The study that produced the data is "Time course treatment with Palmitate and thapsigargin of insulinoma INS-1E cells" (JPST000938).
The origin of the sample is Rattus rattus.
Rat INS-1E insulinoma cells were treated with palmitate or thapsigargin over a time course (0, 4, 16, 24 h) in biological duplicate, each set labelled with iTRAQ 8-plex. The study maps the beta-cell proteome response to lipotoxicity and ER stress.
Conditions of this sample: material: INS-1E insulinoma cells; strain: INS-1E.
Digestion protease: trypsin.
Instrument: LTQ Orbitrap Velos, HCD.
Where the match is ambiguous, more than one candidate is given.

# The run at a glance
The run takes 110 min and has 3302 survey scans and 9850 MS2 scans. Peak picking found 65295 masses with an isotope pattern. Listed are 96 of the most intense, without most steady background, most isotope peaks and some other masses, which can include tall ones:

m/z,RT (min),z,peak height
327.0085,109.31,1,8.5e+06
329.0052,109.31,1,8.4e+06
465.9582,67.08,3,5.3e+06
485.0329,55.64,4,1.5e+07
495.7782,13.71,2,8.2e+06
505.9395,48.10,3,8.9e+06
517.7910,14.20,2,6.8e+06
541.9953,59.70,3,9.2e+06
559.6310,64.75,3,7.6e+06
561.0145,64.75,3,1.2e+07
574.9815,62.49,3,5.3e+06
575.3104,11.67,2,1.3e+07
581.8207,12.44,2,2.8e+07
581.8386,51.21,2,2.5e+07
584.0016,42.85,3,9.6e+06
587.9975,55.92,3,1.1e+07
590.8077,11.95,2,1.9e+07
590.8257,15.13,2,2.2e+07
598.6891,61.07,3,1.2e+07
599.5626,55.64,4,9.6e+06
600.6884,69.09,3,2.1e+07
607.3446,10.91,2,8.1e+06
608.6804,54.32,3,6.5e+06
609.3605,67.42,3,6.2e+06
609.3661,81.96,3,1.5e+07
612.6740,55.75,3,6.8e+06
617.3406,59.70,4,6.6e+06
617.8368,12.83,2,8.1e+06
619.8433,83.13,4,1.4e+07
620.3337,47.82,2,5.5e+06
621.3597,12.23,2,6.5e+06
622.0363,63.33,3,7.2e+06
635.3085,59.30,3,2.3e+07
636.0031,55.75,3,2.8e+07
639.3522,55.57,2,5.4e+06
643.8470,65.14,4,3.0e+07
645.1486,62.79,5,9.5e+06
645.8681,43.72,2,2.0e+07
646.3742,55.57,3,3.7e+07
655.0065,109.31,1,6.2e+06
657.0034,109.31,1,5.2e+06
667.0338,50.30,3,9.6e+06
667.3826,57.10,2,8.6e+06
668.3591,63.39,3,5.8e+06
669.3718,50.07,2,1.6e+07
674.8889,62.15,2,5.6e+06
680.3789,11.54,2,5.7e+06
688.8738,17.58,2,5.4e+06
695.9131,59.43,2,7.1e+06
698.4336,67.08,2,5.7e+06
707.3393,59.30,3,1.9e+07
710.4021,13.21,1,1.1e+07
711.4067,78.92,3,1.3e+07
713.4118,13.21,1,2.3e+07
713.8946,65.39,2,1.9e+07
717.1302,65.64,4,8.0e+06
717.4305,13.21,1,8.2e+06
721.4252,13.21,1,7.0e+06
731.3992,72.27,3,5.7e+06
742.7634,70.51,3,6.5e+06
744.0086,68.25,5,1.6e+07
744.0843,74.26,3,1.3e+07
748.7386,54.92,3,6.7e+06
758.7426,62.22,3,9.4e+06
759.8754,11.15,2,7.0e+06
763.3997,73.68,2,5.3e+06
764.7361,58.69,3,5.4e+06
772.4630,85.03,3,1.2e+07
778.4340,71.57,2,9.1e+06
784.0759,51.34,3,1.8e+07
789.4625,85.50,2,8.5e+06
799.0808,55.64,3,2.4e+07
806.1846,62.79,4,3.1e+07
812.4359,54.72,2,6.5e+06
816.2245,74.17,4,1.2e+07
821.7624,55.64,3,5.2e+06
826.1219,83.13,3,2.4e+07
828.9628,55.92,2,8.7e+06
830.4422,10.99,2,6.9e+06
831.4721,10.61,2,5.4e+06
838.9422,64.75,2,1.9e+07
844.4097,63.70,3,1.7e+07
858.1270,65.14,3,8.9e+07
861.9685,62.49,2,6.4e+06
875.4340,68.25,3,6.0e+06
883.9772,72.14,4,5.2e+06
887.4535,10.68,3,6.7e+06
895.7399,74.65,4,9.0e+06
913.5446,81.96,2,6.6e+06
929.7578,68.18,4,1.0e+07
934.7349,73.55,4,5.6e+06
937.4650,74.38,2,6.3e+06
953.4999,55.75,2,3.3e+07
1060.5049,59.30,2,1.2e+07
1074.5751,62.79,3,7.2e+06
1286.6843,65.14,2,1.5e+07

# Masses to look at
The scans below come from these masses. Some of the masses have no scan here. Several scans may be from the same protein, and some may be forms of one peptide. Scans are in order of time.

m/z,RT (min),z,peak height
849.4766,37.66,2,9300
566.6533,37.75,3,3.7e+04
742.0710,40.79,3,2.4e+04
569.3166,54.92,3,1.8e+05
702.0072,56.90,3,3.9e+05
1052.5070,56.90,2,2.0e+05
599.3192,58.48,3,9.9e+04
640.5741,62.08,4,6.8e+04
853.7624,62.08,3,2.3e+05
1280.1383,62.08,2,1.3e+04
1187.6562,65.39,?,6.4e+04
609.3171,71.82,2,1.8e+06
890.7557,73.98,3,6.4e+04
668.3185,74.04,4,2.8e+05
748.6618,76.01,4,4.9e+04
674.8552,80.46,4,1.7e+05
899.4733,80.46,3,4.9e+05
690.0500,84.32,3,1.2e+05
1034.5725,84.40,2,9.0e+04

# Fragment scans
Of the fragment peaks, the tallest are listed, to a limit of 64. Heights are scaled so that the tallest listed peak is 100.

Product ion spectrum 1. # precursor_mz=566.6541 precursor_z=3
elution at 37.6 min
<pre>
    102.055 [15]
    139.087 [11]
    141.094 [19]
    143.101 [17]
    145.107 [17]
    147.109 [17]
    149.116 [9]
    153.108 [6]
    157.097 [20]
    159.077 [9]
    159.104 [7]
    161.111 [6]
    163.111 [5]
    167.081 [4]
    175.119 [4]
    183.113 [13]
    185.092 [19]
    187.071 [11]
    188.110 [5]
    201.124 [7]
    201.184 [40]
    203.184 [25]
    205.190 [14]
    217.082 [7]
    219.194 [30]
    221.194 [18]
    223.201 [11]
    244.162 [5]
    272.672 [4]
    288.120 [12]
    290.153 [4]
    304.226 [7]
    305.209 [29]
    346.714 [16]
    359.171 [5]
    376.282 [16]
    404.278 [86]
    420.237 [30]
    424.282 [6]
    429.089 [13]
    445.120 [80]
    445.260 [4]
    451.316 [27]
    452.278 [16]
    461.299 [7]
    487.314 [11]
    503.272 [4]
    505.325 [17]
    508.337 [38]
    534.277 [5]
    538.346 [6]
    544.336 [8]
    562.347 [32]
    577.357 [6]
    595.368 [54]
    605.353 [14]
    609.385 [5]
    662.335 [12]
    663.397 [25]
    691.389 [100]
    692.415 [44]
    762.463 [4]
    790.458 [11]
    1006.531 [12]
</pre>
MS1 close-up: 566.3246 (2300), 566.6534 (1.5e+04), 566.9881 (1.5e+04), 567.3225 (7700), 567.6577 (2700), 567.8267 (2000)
Annotation:
| m/z | ion |
|---|---|
| 451.316 | y1 |
| 508.337 | y2 |
| 595.368 | y3 |
| 692.415 | y4 |
| 346.714 | y4²⁺ |
| 404.278 | b1 |
| 505.325 | b2 |
| 562.347 | b3 |
| 691.389 | b4 |
| 790.458 | b5 |
| 1006.531 | b7 |
| 577.357 | y3-H2O |
| 487.314 | b2-H2O |
| 544.336 | b3-H2O |
| 376.282 | a1 |
| 663.397 | a4 |
| 762.463 | a5 |
| 157.097 | internal PS-CO |
| 159.077 | internal TG |
| 167.081 | internal PS-H2O |
| 183.113 | internal VT-H2O |
| 185.092 | internal PS |
| 187.071 | internal GE |
| 201.124 | internal VT |
| 217.082 | internal TD |
| 288.120 | internal TGE |
| 102.055 | immonium E |
| 305.209 | tag ion |
Candidate peptides:
1. [iTRAQ8plex]-VTGEVTDPSGK[iTRAQ8plex] [0.99]
From: Oxysterol-binding protein (Osbp, D4A9D8, Rattus norvegicus)

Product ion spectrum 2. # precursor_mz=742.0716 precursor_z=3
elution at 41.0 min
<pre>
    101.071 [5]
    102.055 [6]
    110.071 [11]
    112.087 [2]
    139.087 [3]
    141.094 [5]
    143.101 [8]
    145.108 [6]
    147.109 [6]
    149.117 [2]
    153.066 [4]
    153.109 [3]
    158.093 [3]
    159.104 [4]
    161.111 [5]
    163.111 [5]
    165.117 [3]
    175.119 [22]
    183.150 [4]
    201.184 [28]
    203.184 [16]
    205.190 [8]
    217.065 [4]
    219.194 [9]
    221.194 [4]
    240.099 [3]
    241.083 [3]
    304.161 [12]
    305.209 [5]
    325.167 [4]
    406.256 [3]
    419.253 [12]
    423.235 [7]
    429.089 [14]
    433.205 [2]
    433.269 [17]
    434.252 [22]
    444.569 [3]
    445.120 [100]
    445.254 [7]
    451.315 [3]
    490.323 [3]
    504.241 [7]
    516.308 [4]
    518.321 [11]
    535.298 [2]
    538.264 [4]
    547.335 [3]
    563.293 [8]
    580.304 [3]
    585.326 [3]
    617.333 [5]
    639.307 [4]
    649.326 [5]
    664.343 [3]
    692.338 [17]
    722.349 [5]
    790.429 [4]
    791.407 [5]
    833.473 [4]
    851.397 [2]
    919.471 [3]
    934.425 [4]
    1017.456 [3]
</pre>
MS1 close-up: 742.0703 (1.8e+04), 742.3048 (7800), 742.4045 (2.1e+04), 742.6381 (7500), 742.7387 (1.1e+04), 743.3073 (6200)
Annotation:
| m/z | ion |
|---|---|
| 175.119 | y1 |
| 304.161 | y2 |
| 433.205 | y3 |
| 504.241 | y4 |
| 617.333 | y5 |
| 434.252 | b1 |
| 563.293 | b2 |
| 692.338 | b3 |
| 791.407 | b4 |
| 919.471 | b5 |
| 158.093 | y1-NH3 |
| 516.308 | y6-H2O²⁺ |
| 406.256 | a1 |
| 535.298 | a2 |
| 664.343 | a3 |
| 101.071 | immonium Q |
| 102.055 | immonium E |
| 112.087 | immonium R-NH3 |
| 305.209 | tag ion |
Candidate peptides:
1. [iTRAQ8plex]-EEEVQQQK[iTRAQ8plex]LAEER [0.99]
From: FAS-associated factor 2 (Faf2, Q5BK32, Rattus norvegicus)

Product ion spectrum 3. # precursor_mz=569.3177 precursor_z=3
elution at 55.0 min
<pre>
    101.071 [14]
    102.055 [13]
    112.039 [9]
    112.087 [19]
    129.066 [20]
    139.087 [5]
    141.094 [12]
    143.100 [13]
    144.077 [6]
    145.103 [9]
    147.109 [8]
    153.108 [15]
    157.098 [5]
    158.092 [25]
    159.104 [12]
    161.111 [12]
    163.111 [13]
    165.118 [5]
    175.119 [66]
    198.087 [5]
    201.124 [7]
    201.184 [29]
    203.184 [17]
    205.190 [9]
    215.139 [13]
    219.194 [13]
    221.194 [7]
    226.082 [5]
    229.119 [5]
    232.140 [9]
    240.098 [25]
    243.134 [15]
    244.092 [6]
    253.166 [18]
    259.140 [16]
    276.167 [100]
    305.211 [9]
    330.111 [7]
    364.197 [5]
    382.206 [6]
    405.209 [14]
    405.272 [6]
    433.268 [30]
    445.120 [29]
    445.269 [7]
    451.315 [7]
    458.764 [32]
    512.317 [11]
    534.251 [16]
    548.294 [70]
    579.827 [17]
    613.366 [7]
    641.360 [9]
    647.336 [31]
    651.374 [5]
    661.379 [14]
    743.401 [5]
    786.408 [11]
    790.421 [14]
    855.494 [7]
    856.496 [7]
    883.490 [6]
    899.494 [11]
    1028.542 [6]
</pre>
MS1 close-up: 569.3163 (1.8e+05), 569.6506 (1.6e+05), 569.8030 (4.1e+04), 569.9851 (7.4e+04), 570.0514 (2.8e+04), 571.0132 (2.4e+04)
Annotation:
| m/z | ion |
|---|---|
| 175.119 | y1 |
| 276.167 | y2 |
| 405.209 | y3 |
| 534.251 | y4 |
| 647.336 | y5 |
| 458.764 | y7²⁺ |
| 579.827 | y9²⁺ |
| 433.268 | b1 |
| 548.294 | b2 |
| 661.379 | b3 |
| 790.421 | b4 |
| 651.374 | b8²⁺ |
| 158.092 | y1-NH3 |
| 259.140 | y2-NH3 |
| 786.408 | y6-NH3 |
| 899.494 | y7-NH3 |
| 1028.542 | y8-NH3 |
| 405.272 | a1 |
| 201.124 | internal DL-CO |
| 215.139 | internal LE-CO |
| 229.119 | internal DL |
| 243.134 | internal LE |
| 512.317 | internal LELR |
| 101.071 | immonium Q |
| 102.055 | immonium E |
| 112.087 | immonium R-NH3 |
| 305.211 | tag ion |
Candidate peptides:
1. [iTRAQ8plex]-QDLELRLEETR [0.99]
From: GRIP and coiled-coil domain-containing protein 1 (Gcc1, A6IEA5, Rattus norvegicus)

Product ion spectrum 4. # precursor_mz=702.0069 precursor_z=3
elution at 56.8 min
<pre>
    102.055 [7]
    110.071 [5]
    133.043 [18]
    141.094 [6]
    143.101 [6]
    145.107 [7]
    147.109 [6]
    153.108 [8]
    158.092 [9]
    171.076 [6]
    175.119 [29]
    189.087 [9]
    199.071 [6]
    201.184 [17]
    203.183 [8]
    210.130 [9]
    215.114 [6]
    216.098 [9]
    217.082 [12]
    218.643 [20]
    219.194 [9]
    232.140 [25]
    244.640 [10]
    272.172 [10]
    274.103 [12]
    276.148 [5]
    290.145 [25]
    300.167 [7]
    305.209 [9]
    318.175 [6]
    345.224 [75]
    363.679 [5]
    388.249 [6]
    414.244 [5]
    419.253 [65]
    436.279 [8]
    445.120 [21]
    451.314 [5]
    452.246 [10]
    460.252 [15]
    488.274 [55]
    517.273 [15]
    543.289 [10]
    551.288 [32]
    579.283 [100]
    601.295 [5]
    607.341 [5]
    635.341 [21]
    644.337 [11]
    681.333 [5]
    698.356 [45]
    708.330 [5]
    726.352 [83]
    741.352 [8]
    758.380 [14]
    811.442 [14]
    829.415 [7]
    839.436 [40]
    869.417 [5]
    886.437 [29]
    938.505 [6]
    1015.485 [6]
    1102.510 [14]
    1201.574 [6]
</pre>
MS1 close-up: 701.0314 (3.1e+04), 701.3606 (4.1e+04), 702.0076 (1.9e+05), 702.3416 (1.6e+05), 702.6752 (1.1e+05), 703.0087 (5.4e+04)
Annotation:
| m/z | ion |
|---|---|
| 175.119 | y1 |
| 232.140 | y2 |
| 345.224 | y3 |
| 460.252 | y4 |
| 708.330 | y6 |
| 419.253 | b1 |
| 579.283 | b2 |
| 726.352 | b3 |
| 839.436 | b4 |
| 938.505 | b5 |
| 158.092 | y1-NH3 |
| 215.114 | y2-NH3 |
| 543.289 | y5-CH4SO |
| 644.337 | y6-CH4SO |
| 758.380 | y7-CH4SO |
| 829.415 | y8-CH4SO |
| 886.437 | y9-CH4SO |
| 1015.485 | y10-CH4SO |
| 1102.510 | y11-CH4SO |
| 1201.574 | y12-CH4SO |
| 681.333 | y13-NH3²⁺ |
| 551.288 | a2 |
| 698.356 | a3 |
| 811.442 | a4 |
| 189.087 | internal SE-CO |
| 199.071 | internal SE-H2O |
| 216.098 | internal NT |
| 217.082 | internal SE |
| 274.103 | internal SEG |
| 102.055 | immonium E |
| 133.043 | immonium C(cam) |
| 305.209 | tag ion |
Candidate peptides:
1. [iTRAQ8plex]-NC[Carbamidomethyl]FIVSEGANTM[Oxidation]DIGR [0.99]
From: 2-hydroxyacyl-CoA lyase 1 (Hacl1, Q8CHM7, Rattus norvegicus)

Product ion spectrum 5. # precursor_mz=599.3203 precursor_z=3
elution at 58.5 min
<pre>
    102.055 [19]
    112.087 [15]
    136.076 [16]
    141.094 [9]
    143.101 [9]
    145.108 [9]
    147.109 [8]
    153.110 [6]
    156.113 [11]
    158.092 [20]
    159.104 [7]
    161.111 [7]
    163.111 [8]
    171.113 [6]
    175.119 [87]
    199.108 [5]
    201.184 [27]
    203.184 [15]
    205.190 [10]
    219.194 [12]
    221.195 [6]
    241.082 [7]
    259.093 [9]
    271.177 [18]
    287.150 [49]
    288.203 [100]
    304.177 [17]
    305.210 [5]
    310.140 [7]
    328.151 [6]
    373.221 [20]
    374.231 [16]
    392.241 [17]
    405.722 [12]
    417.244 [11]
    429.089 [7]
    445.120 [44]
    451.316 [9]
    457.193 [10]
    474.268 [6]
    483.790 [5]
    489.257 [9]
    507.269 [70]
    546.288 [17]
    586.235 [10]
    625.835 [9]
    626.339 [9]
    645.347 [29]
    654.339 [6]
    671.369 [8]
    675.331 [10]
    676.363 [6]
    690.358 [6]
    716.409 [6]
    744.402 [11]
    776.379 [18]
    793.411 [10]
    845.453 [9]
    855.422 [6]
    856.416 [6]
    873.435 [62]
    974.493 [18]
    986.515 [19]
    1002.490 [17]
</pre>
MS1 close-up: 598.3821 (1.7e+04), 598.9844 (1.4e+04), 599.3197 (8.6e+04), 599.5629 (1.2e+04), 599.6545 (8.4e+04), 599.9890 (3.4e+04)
Annotation:
| m/z | ion |
|---|---|
| 175.119 | y1 |
| 288.203 | y2 |
| 417.244 | y3 |
| 546.288 | y4 |
| 675.331 | y5 |
| 776.379 | y6 |
| 873.435 | y7 |
| 986.515 | y8 |
| 645.347 | y10²⁺ |
| 392.241 | b1 |
| 507.269 | b2 |
| 654.339 | b3 |
| 405.722 | b4²⁺ |
| 625.835 | b8²⁺ |
| 690.358 | b9²⁺ |
| 158.092 | y1-NH3 |
| 271.177 | y2-NH3 |
| 855.422 | y7-H2O |
| 489.257 | b2-H2O |
| 793.411 | b4-NH3 |
| 626.339 | a3 |
| 171.113 | internal PT-CO |
| 199.108 | internal PT |
| 241.082 | internal EE-H2O |
| 259.093 | internal EE |
| 304.177 | internal FR |
| 310.140 | internal PTE-H2O |
| 328.151 | internal PTE |
| 457.193 | internal PTEE |
| 586.235 | internal PTEEE |
| 102.055 | immonium E |
| 112.087 | immonium R-NH3 |
| 305.210 | tag ion |
| 856.416 | y7-H2O+i |
Candidate peptides:
1. [iTRAQ8plex]-SDFRLPTEEEIR [0.99]
From: Transcription initiation factor TFIID subunit (Taf1, A0A8I6A7M0, Rattus norvegicus)

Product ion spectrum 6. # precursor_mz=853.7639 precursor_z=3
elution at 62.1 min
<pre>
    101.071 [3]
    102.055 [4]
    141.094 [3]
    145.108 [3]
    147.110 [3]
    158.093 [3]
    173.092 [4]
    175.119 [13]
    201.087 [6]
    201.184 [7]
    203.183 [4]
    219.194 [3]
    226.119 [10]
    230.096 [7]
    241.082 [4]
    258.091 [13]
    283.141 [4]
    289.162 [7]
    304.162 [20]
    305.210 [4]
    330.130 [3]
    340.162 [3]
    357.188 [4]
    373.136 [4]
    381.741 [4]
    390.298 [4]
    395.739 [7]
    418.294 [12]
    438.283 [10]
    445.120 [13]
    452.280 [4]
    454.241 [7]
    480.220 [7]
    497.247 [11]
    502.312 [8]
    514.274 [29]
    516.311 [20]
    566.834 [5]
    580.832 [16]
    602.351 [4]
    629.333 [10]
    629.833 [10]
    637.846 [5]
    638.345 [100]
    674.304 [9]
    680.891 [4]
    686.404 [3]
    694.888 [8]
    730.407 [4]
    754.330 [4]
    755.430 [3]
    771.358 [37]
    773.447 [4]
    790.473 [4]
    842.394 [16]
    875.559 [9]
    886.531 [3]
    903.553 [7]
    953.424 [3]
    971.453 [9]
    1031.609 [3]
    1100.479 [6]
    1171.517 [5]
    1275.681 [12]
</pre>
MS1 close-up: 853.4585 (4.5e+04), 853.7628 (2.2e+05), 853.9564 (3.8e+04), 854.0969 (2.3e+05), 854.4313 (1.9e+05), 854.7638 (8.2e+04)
Annotation:
| m/z | ion |
|---|---|
| 175.119 | y1 |
| 289.162 | y3 |
| 514.274 | y5 |
| 674.304 | y6 |
| 771.358 | y7 |
| 842.394 | y8 |
| 1100.479 | y10 |
| 1171.517 | y11 |
| 418.294 | b1 |
| 790.473 | b4 |
| 395.739 | b4²⁺ |
| 903.553 | b5 |
| 452.280 | b5²⁺ |
| 1031.609 | b6 |
| 516.311 | b6²⁺ |
| 580.832 | b7²⁺ |
| 1275.681 | b8 |
| 638.345 | b8²⁺ |
| 694.888 | b9²⁺ |
| 730.407 | b10²⁺ |
| 158.093 | y1-NH3 |
| 497.247 | y5-NH3 |
| 754.330 | y7-NH3 |
| 953.424 | y9-H2O |
| 773.447 | b4-NH3 |
| 886.531 | b5-NH3 |
| 629.833 | b8-NH3²⁺ |
| 390.298 | a1 |
| 875.559 | a5 |
| 173.092 | internal AE-CO |
| 201.087 | internal AE |
| 226.119 | internal PQ |
| 230.096 | internal PC[Carbamidomethyl]-CO |
| 258.091 | internal PC[Carbamidomethyl] |
| 283.141 | internal PQG |
| 330.130 | internal AEE |
| 340.162 | internal PQGG |
| 373.136 | internal QED |
| 101.071 | immonium Q |
| 102.055 | immonium E |
| 305.210 | tag ion |
Candidate peptides:
1. [iTRAQ8plex]-IRESIQEDLAEEAPC[Carbamidomethyl]PQGGR [0.99]
From: Phosphatidylinositol 3,4,5-trisphosphate 5-phosphatase 2 (Inppl1, Q9WVR3, Rattus norvegicus)

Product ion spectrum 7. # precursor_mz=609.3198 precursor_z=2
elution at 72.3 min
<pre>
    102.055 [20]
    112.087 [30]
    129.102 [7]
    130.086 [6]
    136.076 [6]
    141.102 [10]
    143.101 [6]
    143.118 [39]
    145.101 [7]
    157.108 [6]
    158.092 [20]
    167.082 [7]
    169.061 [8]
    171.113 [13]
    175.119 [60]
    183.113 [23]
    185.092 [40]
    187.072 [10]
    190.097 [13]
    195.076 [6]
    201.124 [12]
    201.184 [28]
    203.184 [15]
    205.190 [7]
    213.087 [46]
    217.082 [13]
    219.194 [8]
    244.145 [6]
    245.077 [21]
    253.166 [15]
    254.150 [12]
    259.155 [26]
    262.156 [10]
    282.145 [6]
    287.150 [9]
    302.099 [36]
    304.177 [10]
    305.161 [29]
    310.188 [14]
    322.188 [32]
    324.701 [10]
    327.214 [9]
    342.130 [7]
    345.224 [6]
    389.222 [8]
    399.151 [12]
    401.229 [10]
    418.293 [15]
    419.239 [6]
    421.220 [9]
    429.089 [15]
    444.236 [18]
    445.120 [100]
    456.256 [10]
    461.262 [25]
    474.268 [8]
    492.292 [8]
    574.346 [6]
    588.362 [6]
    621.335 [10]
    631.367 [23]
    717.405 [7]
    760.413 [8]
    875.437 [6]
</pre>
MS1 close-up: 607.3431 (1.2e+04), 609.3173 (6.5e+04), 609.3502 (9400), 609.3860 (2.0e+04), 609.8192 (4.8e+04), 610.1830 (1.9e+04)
Annotation: no ion series assigned
Candidate peptides: unidentified

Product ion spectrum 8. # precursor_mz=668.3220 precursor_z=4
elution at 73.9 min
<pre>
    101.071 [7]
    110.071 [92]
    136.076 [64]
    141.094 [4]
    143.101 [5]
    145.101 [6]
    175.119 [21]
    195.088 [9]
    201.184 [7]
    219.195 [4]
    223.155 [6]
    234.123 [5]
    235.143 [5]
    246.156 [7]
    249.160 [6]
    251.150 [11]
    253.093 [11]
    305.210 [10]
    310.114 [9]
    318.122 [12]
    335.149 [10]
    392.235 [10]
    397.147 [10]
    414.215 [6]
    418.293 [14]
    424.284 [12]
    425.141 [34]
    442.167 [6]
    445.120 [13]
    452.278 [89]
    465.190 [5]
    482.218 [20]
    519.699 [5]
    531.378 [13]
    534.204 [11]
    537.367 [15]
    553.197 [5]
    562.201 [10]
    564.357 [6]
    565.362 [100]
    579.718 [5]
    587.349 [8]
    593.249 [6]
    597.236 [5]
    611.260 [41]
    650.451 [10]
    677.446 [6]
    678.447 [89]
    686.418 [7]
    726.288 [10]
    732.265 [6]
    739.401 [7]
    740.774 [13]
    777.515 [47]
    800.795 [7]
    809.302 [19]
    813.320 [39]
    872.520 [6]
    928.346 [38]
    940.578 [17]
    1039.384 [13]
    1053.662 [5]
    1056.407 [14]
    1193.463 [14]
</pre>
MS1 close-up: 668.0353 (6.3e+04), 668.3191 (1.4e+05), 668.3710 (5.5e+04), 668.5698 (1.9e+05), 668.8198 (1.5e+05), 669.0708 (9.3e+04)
Annotation:
| m/z | ion |
|---|---|
| 175.119 | y1 |
| 335.149 | y2 |
| 482.218 | y3 |
| 611.260 | y4 |
| 726.288 | y5 |
| 813.320 | y6 |
| 928.346 | y7 |
| 1056.407 | y8 |
| 1193.463 | y9 |
| 597.236 | y9²⁺ |
| 740.774 | y12²⁺ |
| 809.302 | y13²⁺ |
| 452.278 | b1 |
| 565.362 | b2 |
| 678.447 | b3 |
| 777.515 | b4 |
| 940.578 | b5 |
| 1053.662 | b6 |
| 739.401 | b10²⁺ |
| 318.122 | y2-NH3 |
| 465.190 | y3-NH3 |
| 593.249 | y4-H2O |
| 1039.384 | y8-NH3 |
| 519.699 | y8-H2O²⁺ |
| 732.265 | y12-NH3²⁺ |
| 800.795 | y13-NH3²⁺ |
| 424.284 | a1 |
| 537.367 | a2 |
| 650.451 | a3 |
| 195.088 | internal HG |
| 223.155 | internal LH-CO |
| 251.150 | internal LH |
| 253.093 | internal DH |
| 310.114 | internal HGD |
| 414.215 | internal YLH |
| 425.141 | internal HGDD |
| 101.071 | immonium Q |
| 110.071 | immonium H |
| 136.076 | immonium Y |
| 305.210 | tag ion |
Candidate peptides:
1. [iTRAQ8plex]-FLLVYLHGDDHQDSDEFC[Carbamidomethyl]R [0.90]
From: FAS-associated factor 2 (Faf2, Q5BK32, Rattus norvegicus)

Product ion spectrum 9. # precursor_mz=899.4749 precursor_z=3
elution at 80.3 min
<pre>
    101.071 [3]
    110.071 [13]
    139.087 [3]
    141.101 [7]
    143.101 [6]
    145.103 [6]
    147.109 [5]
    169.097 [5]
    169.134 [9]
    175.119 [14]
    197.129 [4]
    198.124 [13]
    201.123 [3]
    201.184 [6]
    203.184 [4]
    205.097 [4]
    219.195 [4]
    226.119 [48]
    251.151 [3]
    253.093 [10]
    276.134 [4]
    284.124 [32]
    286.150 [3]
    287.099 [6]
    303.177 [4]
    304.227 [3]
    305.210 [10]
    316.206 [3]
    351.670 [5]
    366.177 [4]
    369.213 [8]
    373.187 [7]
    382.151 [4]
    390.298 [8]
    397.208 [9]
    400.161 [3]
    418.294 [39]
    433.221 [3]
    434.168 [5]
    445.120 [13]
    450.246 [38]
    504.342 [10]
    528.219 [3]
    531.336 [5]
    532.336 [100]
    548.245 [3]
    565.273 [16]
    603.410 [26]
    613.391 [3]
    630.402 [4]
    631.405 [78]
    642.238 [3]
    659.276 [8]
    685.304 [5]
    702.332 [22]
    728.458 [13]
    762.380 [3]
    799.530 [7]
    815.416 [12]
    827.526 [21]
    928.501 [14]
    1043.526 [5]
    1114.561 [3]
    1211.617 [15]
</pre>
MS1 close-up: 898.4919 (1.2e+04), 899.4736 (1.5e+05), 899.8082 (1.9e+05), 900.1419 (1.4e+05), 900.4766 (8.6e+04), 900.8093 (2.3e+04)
Annotation:
| m/z | ion |
|---|---|
| 175.119 | y1 |
| 303.177 | y2 |
| 450.246 | y3 |
| 565.273 | y4 |
| 702.332 | y5 |
| 351.670 | y5²⁺ |
| 815.416 | y6 |
| 928.501 | y7 |
| 1043.526 | y8 |
| 1114.561 | y9 |
| 1211.617 | y10 |
| 418.294 | b1 |
| 532.336 | b2 |
| 631.405 | b3 |
| 728.458 | b4 |
| 827.526 | b5 |
| 286.150 | y2-NH3 |
| 433.221 | y3-NH3 |
| 548.245 | y4-NH3 |
| 685.304 | y5-NH3 |
| 390.298 | a1 |
| 504.342 | a2 |
| 603.410 | a3 |
| 799.530 | a5 |
| 141.101 | internal PA-CO |
| 169.097 | internal PA |
| 169.134 | internal VP-CO |
| 197.129 | internal VP |
| 198.124 | internal PQ-CO |
| 205.097 | internal FG |
| 226.119 | internal PQ |
| 251.151 | internal IH |
| 253.093 | internal HD |
| 276.134 | internal QF |
| 284.124 | internal DPA |
| 287.099 | internal GGGD |
| 366.177 | internal IHD |
| 373.187 | internal PQF |
| 397.208 | internal PADI |
| 400.161 | internal HDF |
| 528.219 | internal HDFQ |
| 101.071 | immonium Q |
| 110.071 | immonium H |
| 305.210 | tag ion |
Candidate peptides:
1. [iTRAQ8plex]-INVPVPQFGGGDPADIIHDFQR [0.99]
From: Integral membrane protein 2C (Itm2c, Q5PQL7, Rattus norvegicus)

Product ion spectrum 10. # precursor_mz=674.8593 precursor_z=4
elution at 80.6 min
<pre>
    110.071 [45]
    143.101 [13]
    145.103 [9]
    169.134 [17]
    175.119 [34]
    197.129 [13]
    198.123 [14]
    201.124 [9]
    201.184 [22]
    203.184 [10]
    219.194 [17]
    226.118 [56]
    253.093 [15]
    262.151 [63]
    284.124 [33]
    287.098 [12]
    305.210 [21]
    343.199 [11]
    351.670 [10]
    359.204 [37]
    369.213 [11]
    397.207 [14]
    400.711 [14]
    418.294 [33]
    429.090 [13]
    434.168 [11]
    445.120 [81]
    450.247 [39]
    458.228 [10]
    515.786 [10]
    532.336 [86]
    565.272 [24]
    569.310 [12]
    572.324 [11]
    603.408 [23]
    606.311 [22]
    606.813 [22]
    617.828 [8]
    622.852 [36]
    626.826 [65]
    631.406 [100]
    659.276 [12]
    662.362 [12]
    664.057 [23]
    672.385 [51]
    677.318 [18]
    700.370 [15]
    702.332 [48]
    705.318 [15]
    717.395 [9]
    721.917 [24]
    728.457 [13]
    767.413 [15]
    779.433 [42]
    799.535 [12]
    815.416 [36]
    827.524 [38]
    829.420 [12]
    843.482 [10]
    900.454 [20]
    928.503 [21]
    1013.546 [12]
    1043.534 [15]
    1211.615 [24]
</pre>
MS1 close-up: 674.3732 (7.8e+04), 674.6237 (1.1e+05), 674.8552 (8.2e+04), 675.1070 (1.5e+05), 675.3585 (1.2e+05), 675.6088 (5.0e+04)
The same neutral mass as scan 9, at another charge and at about the same time. Recurring here: that scan's y3, y4, y5, y5²⁺, y6, y7, y8 and y10.
Annotation:
| m/z | ion |
|---|---|
| 175.119 | y1 |
| 450.247 | y3 |
| 565.272 | y4 |
| 702.332 | y5 |
| 351.670 | y5²⁺ |
| 815.416 | y6 |
| 928.503 | y7 |
| 1043.534 | y8 |
| 1211.615 | y10 |
| 606.311 | y10²⁺ |
| 418.294 | b1 |
| 532.336 | b2 |
| 631.406 | b3 |
| 728.457 | b4 |
| 827.524 | b5 |
| 603.408 | a3 |
| 799.535 | a5 |
| 284.124 | internal DPA |
| 287.098 | internal GGGD |
| 397.207 | internal PADI |
| 569.310 | internal PVPQF |
| 110.071 | immonium H |
| 305.210 | tag ion |
| 606.813 | y10²⁺+i |
Candidate peptides:
1. [iTRAQ8plex]-INVPVPQFGGGDPADIIHDFQR [0.99]
From: Integral membrane protein 2C (Itm2c, Q5PQL7, Rattus norvegicus)

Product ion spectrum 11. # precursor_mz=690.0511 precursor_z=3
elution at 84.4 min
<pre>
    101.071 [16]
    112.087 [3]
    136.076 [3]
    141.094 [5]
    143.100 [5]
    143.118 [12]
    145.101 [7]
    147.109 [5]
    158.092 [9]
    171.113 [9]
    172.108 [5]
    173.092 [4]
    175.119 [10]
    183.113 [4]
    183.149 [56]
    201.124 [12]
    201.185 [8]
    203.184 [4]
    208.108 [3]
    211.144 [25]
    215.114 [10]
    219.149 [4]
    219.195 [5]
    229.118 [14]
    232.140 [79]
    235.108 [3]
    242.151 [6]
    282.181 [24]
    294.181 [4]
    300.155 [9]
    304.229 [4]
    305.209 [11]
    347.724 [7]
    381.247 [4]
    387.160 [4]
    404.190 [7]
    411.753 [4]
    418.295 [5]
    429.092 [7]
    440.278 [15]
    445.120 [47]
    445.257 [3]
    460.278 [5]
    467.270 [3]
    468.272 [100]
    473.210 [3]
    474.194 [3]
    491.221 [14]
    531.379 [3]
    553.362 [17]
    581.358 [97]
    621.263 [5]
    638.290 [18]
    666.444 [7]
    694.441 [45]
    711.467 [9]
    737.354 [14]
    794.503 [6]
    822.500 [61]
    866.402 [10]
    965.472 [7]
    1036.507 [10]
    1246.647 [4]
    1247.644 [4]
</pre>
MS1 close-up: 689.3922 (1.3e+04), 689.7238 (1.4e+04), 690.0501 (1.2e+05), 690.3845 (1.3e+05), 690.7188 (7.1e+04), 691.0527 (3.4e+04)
Annotation:
| m/z | ion |
|---|---|
| 175.119 | y1 |
| 232.140 | y2 |
| 404.190 | y4 |
| 491.221 | y5 |
| 638.290 | y6 |
| 737.354 | y7 |
| 866.402 | y8 |
| 965.472 | y9 |
| 1036.507 | y10 |
| 1246.647 | y12 |
| 468.272 | b1 |
| 581.358 | b2 |
| 694.441 | b3 |
| 822.500 | b4 |
| 158.092 | y1-NH3 |
| 215.114 | y2-NH3 |
| 387.160 | y4-NH3 |
| 473.210 | y5-H2O |
| 474.194 | y5-NH3 |
| 621.263 | y6-NH3 |
| 440.278 | a1 |
| 553.362 | a2 |
| 666.444 | a3 |
| 794.503 | a4 |
| 143.118 | internal AV-CO |
| 171.113 | internal AV |
| 183.149 | internal PI-CO |
| 201.124 | internal VE-CO |
| 211.144 | internal PI |
| 229.118 | internal VE |
| 235.108 | internal FS |
| 242.151 | internal LQ |
| 282.181 | internal PIA |
| 300.155 | internal AVE |
| 381.247 | internal PIAV |
| 101.071 | immonium Q |
| 112.087 | immonium R-NH3 |
| 136.076 | immonium Y |
| 305.209 | tag ion |
| 1247.644 | y12+i |
Candidate peptides:
1. [iTRAQ8plex]-YLLQPIAVEVFSGDGR [0.99]
From: WD repeat and FYVE domain-containing protein 3 (Wdfy3, A0A8I6A7K7, Rattus norvegicus)

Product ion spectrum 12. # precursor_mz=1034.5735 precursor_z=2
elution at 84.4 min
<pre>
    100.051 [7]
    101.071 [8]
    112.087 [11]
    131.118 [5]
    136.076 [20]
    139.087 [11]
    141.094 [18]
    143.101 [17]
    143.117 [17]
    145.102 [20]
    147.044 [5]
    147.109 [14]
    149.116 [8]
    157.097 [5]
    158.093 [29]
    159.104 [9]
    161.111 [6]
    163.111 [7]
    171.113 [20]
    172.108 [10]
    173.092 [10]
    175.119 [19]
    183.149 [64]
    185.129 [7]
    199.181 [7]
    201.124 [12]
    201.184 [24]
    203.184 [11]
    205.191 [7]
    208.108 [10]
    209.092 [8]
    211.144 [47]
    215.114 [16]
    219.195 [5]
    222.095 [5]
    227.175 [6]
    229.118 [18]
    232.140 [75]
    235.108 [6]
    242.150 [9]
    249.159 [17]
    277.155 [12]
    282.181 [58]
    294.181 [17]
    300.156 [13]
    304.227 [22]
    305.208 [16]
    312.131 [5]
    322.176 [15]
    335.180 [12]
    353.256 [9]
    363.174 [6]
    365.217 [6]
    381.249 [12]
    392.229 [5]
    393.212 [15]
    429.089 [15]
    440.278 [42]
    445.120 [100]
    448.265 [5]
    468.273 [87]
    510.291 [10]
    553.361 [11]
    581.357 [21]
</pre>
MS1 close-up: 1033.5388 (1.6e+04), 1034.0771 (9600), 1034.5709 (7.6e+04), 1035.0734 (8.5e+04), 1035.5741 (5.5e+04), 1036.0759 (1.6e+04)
The same neutral mass as scan 11, at another charge and at about the same time. Recurring here: that scan's b1, b2, y1 and y2.
Annotation:
| m/z | ion |
|---|---|
| 175.119 | y1 |
| 232.140 | y2 |
| 468.273 | b1 |
| 581.357 | b2 |
| 158.093 | y1-NH3 |
| 215.114 | y2-NH3 |
| 440.278 | a1 |
| 553.361 | a2 |
| 282.181 | internal PIA |
| 300.156 | internal AVE |
| 381.249 | internal PIAV |
| 510.291 | internal PIAVE |
| 101.071 | immonium Q |
| 112.087 | immonium R-NH3 |
| 136.076 | immonium Y |
| 305.208 | tag ion |
Candidate peptides:
1. [iTRAQ8plex]-YLLQPIAVEVFSGDGR [0.80]
From: WD repeat and FYVE domain-containing protein 3 (Wdfy3, A0A8I6A7K7, Rattus norvegicus), if the peptide is right

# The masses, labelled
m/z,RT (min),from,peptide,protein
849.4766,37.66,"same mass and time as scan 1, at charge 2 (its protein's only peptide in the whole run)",[iTRAQ8plex]-VTGEVTDPSGK[iTRAQ8plex],Osbp (rests on one peptide)
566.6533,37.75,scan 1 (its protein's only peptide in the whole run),[iTRAQ8plex]-VTGEVTDPSGK[iTRAQ8plex],Osbp (rests on one peptide)
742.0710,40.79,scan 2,[iTRAQ8plex]-EEEVQQQK[iTRAQ8plex]LAEER,Faf2
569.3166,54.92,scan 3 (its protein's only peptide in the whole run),[iTRAQ8plex]-QDLELRLEETR,Gcc1 (rests on one peptide)
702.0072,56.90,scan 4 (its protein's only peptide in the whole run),[iTRAQ8plex]-NC[Carbamidomethyl]FIVSEGANTM[Oxidation]DIGR,Hacl1 (rests on one peptide)
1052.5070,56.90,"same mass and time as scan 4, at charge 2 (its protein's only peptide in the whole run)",[iTRAQ8plex]-NC[Carbamidomethyl]FIVSEGANTM[Oxidation]DIGR,Hacl1 (rests on one peptide)
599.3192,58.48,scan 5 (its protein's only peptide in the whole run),[iTRAQ8plex]-SDFRLPTEEEIR,Taf1 (rests on one peptide)
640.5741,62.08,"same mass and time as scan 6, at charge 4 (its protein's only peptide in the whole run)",[iTRAQ8plex]-IRESIQEDLAEEAPC[Carbamidomethyl]PQGGR,Inppl1 (rests on one peptide)
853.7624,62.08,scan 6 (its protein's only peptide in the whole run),[iTRAQ8plex]-IRESIQEDLAEEAPC[Carbamidomethyl]PQGGR,Inppl1 (rests on one peptide)
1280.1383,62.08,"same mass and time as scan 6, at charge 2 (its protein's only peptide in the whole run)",[iTRAQ8plex]-IRESIQEDLAEEAPC[Carbamidomethyl]PQGGR,Inppl1 (rests on one peptide)
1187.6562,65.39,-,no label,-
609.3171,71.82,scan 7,no label,-
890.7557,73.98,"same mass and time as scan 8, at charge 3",[iTRAQ8plex]-FLLVYLHGDDHQDSDEFC[Carbamidomethyl]R,Faf2
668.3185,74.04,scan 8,[iTRAQ8plex]-FLLVYLHGDDHQDSDEFC[Carbamidomethyl]R,Faf2
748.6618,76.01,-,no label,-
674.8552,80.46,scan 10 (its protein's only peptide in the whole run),[iTRAQ8plex]-INVPVPQFGGGDPADIIHDFQR,Itm2c (rests on one peptide)
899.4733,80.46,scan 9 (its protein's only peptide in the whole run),[iTRAQ8plex]-INVPVPQFGGGDPADIIHDFQR,Itm2c (rests on one peptide)
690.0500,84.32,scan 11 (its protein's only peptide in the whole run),[iTRAQ8plex]-YLLQPIAVEVFSGDGR,Wdfy3 (rests on one peptide)
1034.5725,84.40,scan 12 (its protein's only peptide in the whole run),[iTRAQ8plex]-YLLQPIAVEVFSGDGR (uncertain),"Wdfy3, if the peptide is right (rests on one peptide)"

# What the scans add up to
- Scans 2 and 8: 2 peptides of FAS-associated factor 2 (Faf2, Q5BK32, Rattus norvegicus). These scans cover residues 73-91 and 223-235 of its 346 residues.